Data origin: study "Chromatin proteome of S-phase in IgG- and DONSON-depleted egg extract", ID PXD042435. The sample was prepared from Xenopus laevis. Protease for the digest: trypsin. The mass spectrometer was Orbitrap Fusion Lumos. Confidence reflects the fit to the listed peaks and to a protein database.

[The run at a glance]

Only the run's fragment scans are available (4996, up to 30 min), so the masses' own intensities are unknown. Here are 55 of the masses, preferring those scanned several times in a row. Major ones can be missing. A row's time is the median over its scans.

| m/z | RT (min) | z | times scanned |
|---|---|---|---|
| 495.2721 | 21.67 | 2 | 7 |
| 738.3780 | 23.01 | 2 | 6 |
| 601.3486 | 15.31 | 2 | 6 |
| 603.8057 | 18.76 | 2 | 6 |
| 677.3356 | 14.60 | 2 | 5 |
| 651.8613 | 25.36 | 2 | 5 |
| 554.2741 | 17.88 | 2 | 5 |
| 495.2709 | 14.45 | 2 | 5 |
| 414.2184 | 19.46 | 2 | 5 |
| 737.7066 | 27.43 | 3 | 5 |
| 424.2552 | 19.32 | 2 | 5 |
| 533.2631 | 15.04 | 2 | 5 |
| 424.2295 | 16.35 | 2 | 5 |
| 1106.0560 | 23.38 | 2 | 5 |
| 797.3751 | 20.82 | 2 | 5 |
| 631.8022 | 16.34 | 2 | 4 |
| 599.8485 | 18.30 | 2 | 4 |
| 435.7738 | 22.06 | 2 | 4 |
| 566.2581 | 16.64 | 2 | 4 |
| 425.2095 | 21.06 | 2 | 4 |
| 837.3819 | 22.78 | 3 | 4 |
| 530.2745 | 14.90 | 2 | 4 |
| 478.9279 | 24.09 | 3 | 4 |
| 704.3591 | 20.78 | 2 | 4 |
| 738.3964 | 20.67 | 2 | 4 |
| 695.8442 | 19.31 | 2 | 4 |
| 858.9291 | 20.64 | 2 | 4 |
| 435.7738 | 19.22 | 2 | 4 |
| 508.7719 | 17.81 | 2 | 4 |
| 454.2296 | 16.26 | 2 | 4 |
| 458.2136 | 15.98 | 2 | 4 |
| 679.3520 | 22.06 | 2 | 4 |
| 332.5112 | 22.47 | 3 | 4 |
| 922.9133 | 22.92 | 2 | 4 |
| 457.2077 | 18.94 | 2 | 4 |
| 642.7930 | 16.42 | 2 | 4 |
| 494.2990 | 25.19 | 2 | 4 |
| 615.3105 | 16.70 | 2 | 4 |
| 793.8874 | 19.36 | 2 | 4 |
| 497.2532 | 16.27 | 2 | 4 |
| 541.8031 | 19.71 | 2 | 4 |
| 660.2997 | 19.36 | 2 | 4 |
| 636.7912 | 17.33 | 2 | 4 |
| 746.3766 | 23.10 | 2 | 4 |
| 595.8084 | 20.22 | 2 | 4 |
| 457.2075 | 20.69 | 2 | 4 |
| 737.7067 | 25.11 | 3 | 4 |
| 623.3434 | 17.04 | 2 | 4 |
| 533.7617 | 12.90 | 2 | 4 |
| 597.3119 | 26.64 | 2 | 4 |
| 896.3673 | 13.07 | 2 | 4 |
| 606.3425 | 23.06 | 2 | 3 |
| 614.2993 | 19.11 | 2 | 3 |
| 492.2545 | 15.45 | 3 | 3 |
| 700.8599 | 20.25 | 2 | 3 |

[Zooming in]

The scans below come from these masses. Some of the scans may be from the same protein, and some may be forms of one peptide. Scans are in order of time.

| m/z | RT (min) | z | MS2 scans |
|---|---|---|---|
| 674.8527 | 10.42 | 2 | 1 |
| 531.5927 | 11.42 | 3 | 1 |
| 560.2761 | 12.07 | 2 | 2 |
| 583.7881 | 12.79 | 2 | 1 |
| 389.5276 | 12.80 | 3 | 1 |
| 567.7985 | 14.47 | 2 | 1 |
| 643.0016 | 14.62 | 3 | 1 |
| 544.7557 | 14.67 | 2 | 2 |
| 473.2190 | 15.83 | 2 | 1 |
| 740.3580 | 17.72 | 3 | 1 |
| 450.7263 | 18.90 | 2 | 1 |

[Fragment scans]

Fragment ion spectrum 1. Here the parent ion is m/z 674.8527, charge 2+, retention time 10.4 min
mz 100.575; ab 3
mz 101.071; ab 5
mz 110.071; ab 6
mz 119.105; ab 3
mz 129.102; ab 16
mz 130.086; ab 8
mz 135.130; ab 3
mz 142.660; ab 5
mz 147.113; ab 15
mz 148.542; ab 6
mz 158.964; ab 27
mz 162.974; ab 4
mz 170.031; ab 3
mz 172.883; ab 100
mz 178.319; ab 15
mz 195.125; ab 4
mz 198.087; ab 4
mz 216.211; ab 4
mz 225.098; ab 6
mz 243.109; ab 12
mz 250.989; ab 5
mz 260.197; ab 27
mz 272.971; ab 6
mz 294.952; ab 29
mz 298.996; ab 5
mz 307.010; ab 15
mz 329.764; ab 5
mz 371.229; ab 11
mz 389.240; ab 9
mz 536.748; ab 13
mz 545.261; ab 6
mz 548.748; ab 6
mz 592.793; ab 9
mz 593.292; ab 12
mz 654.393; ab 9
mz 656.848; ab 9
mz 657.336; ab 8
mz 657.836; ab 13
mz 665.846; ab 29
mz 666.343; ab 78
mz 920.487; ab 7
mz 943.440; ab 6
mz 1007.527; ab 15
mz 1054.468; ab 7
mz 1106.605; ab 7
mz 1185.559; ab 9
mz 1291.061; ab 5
Candidate: QNVSHEHKEIK - high, 99%
Source protein: Cortactin S homeolog (cttn.S, B7ZQN6)
Fragment ions: a1 101.071; H immonium 110.071; y1-H2O 129.102; y1-NH3 130.086; y1 147.113; b2-H2O 225.098; b2 243.109; y2 260.197; y3-H2O 371.229; y3 389.240; b9-NH3++ 536.748; b9++ 545.261; b10-H2O++ 592.793; b10-NH3++ 593.292; y5 654.393; precursor-H2O++ 665.846; precursor-NH3++ 666.343; y7 920.487; b8-NH3 943.440; y8 1007.527; y9 1106.605; b10-NH3 1185.559

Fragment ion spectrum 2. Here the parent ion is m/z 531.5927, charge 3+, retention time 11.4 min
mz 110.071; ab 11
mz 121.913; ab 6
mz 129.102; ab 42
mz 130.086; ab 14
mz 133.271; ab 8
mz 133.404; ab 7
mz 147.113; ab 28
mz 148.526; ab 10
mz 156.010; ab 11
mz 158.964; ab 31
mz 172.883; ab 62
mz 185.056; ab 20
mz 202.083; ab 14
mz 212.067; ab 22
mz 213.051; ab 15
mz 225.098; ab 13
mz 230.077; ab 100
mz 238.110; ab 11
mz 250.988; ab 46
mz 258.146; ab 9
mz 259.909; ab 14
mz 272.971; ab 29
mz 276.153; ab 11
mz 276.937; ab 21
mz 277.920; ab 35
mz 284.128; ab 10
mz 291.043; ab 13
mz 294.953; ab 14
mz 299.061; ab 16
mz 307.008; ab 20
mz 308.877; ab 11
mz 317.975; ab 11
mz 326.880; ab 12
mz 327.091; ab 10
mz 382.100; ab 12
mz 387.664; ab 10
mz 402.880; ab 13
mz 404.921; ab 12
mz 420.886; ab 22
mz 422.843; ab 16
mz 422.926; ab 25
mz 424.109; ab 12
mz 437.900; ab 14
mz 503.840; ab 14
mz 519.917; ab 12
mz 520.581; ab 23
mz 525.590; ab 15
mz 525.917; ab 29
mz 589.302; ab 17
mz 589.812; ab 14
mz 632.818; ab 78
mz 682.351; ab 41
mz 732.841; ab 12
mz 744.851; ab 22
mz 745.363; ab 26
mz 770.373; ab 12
Candidate: DNVSHEHQEIKEK - fairly high, 90%
Source protein: a variant or close relative of Cortactin S homeolog (cttn.S, B7ZQN6)
Fragment ions: H immonium 110.071; y1-H2O 129.102; y1-NH3 130.086; y1 147.113; a2 202.083; b2-H2O 212.067; b2-NH3 213.051; b2 230.077; y2-H2O 258.146; y2 276.153; precursor-H2O+++ 525.590; precursor-NH3+++ 525.917; y9++ 589.302; y10++ 632.818; y11++ 682.351

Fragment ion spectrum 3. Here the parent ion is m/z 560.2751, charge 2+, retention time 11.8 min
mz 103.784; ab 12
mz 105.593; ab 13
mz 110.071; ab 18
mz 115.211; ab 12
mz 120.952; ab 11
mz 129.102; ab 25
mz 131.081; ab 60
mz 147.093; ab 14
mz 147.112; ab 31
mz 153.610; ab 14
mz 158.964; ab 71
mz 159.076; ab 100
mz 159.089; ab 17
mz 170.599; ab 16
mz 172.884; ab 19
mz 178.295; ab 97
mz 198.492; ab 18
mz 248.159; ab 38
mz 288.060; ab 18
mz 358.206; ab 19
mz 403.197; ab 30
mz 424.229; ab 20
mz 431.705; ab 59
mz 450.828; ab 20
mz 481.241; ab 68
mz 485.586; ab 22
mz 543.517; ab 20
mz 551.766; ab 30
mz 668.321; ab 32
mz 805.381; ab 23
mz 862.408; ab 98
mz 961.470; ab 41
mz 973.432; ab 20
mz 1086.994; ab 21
Candidate: SAVGHEYQTK - high, 99%
Source protein: Cortactin S homeolog (cttn.S, B7ZQN6)
Fragment ions: H immonium 110.071; y1-H2O 129.102; a2 131.081; y1 147.112; b2 159.076; y2 248.159; y3-H2O 358.206; y6++ 403.197; y7++ 431.705; y8++ 481.241; precursor-NH3++ 551.766; y5 668.321; y6 805.381; y7 862.408; y8 961.470; b9 973.432

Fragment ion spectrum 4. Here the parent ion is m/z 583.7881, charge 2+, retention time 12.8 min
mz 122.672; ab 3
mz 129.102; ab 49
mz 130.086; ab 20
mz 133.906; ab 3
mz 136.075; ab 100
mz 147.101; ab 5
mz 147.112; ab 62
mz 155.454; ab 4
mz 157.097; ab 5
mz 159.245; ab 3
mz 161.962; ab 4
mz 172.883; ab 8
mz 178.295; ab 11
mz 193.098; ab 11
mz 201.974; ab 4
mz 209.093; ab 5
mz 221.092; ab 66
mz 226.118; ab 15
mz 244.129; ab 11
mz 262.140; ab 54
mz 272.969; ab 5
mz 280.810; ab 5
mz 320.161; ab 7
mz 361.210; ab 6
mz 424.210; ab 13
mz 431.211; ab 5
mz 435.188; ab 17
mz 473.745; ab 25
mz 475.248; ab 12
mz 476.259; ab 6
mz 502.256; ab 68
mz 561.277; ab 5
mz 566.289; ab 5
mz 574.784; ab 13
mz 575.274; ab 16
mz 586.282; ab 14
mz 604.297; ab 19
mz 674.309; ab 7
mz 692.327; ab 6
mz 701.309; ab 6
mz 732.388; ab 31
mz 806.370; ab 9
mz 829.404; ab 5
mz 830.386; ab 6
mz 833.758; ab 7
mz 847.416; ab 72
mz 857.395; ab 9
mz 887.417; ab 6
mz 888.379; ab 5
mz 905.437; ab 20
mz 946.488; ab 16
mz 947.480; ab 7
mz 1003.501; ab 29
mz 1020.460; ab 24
Candidate: YGVDKENVDK - high, 99%
Source protein: Cortactin S homeolog (cttn.S, B7ZQN6)
Fragment ions: y1-H2O 129.102; y1-NH3 130.086; Y immonium 136.075; y1 147.112; int. GV 157.097; a2 193.098; b2 221.092; y2-H2O 244.129; y2 262.140; b3 320.161; y3 361.210; y7++ 424.210; b4 435.188; y8++ 473.745; y4 475.248; y9++ 502.256; precursor-H2O++ 574.784; precursor-NH3++ 575.274; y5-H2O 586.282; y5 604.297; b6-H2O 674.309; b6 692.327; y6 732.388; b7 806.370; y7-H2O 829.404; y7-NH3 830.386; y7 847.416; b8-H2O 887.417; b8 905.437; y8 946.488; y9 1003.501; b9 1020.460

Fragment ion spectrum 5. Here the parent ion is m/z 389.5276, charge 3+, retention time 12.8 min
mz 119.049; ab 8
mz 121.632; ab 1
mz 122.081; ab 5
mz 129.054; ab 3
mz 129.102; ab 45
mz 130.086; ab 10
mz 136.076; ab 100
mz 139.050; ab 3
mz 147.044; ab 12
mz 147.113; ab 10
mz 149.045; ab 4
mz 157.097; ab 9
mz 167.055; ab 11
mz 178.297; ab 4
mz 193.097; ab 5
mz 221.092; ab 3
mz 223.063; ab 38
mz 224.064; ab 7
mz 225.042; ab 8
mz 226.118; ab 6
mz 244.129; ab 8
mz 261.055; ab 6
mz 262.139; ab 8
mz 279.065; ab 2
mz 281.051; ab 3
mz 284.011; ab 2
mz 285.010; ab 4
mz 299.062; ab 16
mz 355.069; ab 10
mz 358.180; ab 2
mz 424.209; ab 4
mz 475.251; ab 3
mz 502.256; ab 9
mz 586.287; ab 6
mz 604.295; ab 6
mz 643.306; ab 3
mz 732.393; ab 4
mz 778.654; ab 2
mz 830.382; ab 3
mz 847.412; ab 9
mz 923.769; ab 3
Same neutral mass as scan 4, at another charge and at about the same time. Shared peaks include that scan's y1, y2, y4, y5, y6, y7, y7++ and y9++.
Candidate: YGVDKENVDK - high, 99%
Source protein: Cortactin S homeolog (cttn.S, B7ZQN6)
Fragment ions: y1-H2O 129.102; y1-NH3 130.086; Y immonium 136.076; y1 147.113; int. GV 157.097; a2 193.097; b2 221.092; y2-H2O 244.129; y2 262.139; y7++ 424.209; y4 475.251; y9++ 502.256; y5-H2O 586.287; y5 604.295; y6 732.393; y7-NH3 830.382; y7 847.412

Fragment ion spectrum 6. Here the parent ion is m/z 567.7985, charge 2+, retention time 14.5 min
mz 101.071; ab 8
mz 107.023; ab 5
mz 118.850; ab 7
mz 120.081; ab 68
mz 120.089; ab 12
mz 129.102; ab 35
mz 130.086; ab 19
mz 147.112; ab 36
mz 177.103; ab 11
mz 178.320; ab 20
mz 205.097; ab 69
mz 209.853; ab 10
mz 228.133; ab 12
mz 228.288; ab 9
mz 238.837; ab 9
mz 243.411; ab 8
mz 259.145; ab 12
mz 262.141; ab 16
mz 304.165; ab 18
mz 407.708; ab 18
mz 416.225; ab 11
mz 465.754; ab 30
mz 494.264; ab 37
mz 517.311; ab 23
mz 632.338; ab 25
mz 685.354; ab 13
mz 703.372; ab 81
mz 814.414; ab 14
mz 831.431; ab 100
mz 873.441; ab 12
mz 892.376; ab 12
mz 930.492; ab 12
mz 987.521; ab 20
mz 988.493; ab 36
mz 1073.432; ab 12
Candidate: FGVQADRVDK - high, 99%
Source protein: Cortactin S homeolog (cttn.S, B7ZQN6)
Fragment ions: Q immonium 101.071; F immonium 120.081; y1-H2O 129.102; y1-NH3 130.086; y1 147.112; a2 177.103; b2 205.097; int. VQ 228.133; y2 262.141; b3 304.165; y7-NH3++ 407.708; y7++ 416.225; y8++ 465.754; y9++ 494.264; y4 517.311; y5 632.338; y6-H2O 685.354; y6 703.372; y7-NH3 814.414; y7 831.431; y8 930.492; y9 987.521; b9 988.493

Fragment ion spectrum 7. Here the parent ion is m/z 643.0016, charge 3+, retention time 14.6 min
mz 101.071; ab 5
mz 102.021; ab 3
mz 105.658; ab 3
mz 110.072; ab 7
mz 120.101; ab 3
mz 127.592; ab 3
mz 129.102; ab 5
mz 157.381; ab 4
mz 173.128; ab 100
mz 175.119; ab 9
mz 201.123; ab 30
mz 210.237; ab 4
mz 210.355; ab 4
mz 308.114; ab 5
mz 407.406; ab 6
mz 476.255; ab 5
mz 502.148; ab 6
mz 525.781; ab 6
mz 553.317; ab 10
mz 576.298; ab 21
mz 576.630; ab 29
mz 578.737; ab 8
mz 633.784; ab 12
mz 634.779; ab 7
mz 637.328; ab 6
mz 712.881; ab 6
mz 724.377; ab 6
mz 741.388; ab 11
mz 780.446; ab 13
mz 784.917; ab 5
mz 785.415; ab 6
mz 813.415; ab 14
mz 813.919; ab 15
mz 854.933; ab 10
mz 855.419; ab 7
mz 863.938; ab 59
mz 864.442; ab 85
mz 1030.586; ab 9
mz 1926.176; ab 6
Candidate: TVTGSGHQEHINIHQLR - high, 99%
Source protein: Cortactin S homeolog (cttn.S, B7ZQN6)
Fragment ions: Q immonium 101.071; H immonium 110.072; a2 173.128; y1 175.119; b2 201.123; y4 553.317; y15+++ 576.298; y15+++ 13C 576.630; precursor-NH3+++ 637.328; y11++ 712.881; y12++ 741.388; y6 780.446; y14++ 813.415; y14++ 13C 813.919; y15-H2O++ 854.933; y15-NH3++ 855.419; y15++ 863.938; y15++ 13C 864.442; y8 1030.586

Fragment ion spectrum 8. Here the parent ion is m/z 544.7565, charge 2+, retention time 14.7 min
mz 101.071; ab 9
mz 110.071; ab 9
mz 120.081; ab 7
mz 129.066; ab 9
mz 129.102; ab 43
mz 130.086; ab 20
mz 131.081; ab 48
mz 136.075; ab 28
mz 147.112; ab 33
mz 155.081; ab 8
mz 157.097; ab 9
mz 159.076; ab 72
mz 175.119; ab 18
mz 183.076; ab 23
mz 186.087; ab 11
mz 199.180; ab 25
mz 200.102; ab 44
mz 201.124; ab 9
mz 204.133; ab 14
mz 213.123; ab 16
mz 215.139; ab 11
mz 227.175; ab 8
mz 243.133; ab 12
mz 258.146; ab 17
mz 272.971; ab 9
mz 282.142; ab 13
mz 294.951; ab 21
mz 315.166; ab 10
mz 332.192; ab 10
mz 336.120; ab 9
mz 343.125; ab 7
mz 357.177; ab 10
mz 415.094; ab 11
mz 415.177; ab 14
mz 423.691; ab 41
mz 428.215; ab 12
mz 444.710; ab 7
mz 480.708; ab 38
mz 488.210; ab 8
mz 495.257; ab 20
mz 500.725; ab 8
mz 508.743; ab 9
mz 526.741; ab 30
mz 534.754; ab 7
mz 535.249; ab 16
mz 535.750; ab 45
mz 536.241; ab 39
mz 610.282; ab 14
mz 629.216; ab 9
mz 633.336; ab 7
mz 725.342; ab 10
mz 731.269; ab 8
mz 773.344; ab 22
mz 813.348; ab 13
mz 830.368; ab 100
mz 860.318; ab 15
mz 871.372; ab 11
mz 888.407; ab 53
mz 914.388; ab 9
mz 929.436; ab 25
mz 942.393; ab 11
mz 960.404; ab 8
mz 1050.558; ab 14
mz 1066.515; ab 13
Candidate: SAVGYDYQGK with an M+1 precursor - high, 99%
Source protein: Cortactin S homeolog (cttn.S, B7ZQN6)
Fragment ions: Q immonium 101.071; y1-H2O 129.102; y1-NH3 130.086; a2 131.081; Y immonium 136.075; y1 147.112; int. VG 157.097; b2 159.076; int. QG 186.087; y2 204.133; b3 258.146; b4 315.166; y3 332.192; int. GYD 336.120; y4 495.257; precursor-H2O++ 535.249; precursor-H2O++ 13C 535.750; y5 610.282; y6 773.344; y7-NH3 813.348; y7 830.368; y8 929.436

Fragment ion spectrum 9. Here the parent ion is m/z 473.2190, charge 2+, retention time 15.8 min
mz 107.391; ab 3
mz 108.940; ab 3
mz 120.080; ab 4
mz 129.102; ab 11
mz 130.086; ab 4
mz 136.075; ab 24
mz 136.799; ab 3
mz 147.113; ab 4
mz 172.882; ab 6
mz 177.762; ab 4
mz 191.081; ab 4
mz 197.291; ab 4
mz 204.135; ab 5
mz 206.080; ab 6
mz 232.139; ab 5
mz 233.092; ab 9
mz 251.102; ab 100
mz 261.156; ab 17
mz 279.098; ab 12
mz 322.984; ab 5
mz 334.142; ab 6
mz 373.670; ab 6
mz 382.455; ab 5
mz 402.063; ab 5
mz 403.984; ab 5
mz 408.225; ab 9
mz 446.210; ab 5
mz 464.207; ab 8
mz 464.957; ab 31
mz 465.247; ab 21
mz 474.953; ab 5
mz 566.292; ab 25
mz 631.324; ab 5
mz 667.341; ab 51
Candidate: DYTTGFGGK - high, 99%
Source protein: Cortactin S homeolog (cttn.S, B7ZQN6)
Fragment ions: F immonium 120.080; y1-H2O 129.102; y1-NH3 130.086; Y immonium 136.075; y1 147.113; y2 204.135; a2 251.102; y3 261.156; b2 279.098; y4 408.225; y5 465.247; y6 566.292; y7 667.341

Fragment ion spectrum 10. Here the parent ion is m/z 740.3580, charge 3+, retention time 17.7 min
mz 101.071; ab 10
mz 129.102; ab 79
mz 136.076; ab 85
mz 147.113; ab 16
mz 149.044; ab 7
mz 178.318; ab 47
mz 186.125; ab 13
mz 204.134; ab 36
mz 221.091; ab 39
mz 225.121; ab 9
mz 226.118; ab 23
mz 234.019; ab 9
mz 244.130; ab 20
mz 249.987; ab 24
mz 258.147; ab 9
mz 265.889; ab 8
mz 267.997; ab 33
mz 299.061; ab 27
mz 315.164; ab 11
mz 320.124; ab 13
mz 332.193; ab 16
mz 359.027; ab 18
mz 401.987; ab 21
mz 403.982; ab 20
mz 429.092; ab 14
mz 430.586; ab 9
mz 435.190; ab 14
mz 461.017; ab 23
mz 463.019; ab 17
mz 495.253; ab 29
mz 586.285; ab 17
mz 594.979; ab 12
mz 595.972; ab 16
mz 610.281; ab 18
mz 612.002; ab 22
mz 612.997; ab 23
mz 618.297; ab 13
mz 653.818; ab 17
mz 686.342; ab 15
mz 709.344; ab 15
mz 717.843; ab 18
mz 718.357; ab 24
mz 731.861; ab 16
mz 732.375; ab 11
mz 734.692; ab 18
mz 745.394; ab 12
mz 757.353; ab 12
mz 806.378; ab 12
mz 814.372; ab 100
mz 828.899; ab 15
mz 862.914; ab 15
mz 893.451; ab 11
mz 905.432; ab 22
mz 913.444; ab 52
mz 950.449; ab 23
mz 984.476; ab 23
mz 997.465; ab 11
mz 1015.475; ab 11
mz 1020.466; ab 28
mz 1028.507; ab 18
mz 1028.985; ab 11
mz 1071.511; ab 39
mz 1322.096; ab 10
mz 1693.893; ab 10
Compared with scan 4, the neutral mass is about 1052.49 Da heavier. Recurring here: that scan's b2, b4, b7, b8, b9 and y1. Shifted by that mass, divided by the ion's charge: scan 4's y7++ to 950.449 (y17++ here), y9++ to 1028.507 (y19++ here).
Candidate: YGVDKENVDKSAVGFDYQGK - high, 99%
Source protein: Cortactin S homeolog (cttn.S, B7ZQN6)
Fragment ions: Q immonium 101.071; y1-H2O 129.102; Y immonium 136.076; y1 147.113; y2-H2O 186.125; y2 204.134; b2 221.091; int. DK 244.130; int. KE 258.147; y3-NH3 315.164; int. GFD 320.124; y3 332.193; b4 435.190; y4 495.253; y5 610.281; b11++ 618.297; b12++ 653.818; b14++ 731.861; precursor-NH3+++ 734.692; y6 757.353; b7 806.378; y7 814.372; y15++ 828.899; b16++ 862.914; b8 905.432; y8 913.444; y17++ 950.449; y9 984.476; b9 1020.466; y19++ 1028.507; y10 1071.511

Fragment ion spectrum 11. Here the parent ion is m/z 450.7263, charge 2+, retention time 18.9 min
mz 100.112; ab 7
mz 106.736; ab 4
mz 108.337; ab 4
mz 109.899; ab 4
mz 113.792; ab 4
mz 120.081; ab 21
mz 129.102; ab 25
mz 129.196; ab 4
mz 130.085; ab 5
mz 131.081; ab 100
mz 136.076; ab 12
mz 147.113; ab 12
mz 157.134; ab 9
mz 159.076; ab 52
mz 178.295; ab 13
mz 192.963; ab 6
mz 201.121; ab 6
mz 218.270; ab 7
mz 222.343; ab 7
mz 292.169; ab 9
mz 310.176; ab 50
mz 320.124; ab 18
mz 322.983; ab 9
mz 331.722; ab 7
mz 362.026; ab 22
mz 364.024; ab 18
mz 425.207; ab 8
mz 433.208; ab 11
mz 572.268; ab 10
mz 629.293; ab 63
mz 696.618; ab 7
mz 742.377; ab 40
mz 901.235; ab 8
Candidate: SALGFDYK - high, 99%
Source protein: Cortactin S homeolog (cttn.S, B7ZQN6)
Fragment ions: F immonium 120.081; y1-H2O 129.102; y1-NH3 130.085; a2 131.081; Y immonium 136.076; y1 147.113; b2 159.076; y2 310.176; int. GFD 320.124; y3 425.207; int. LGFD 433.208; y4 572.268; y5 629.293; y6 742.377

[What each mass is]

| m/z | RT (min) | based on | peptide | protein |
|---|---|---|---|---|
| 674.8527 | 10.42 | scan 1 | QNVSHEHKEIK | cttn.S |
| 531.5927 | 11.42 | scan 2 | DNVSHEHQEIKEK | a variant or close relative of cttn.S |
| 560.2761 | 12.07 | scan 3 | SAVGHEYQTK | cttn.S |
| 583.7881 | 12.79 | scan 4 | YGVDKENVDK | cttn.S |
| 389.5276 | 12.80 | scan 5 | YGVDKENVDK | cttn.S |
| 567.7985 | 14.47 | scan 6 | FGVQADRVDK | cttn.S |
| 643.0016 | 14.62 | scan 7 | TVTGSGHQEHINIHQLR | cttn.S |
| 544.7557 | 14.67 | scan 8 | SAVGYDYQGK with an M+1 precursor | cttn.S |
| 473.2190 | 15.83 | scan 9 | DYTTGFGGK | cttn.S |
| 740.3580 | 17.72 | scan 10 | YGVDKENVDKSAVGFDYQGK | cttn.S |
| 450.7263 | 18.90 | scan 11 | SALGFDYK | cttn.S |

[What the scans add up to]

- Scans 1, 2, 3, 4, 5, 6, 7, 8, 9, 10 and 11: 10 peptides of Cortactin S homeolog (cttn.S, B7ZQN6) or of its close relatives.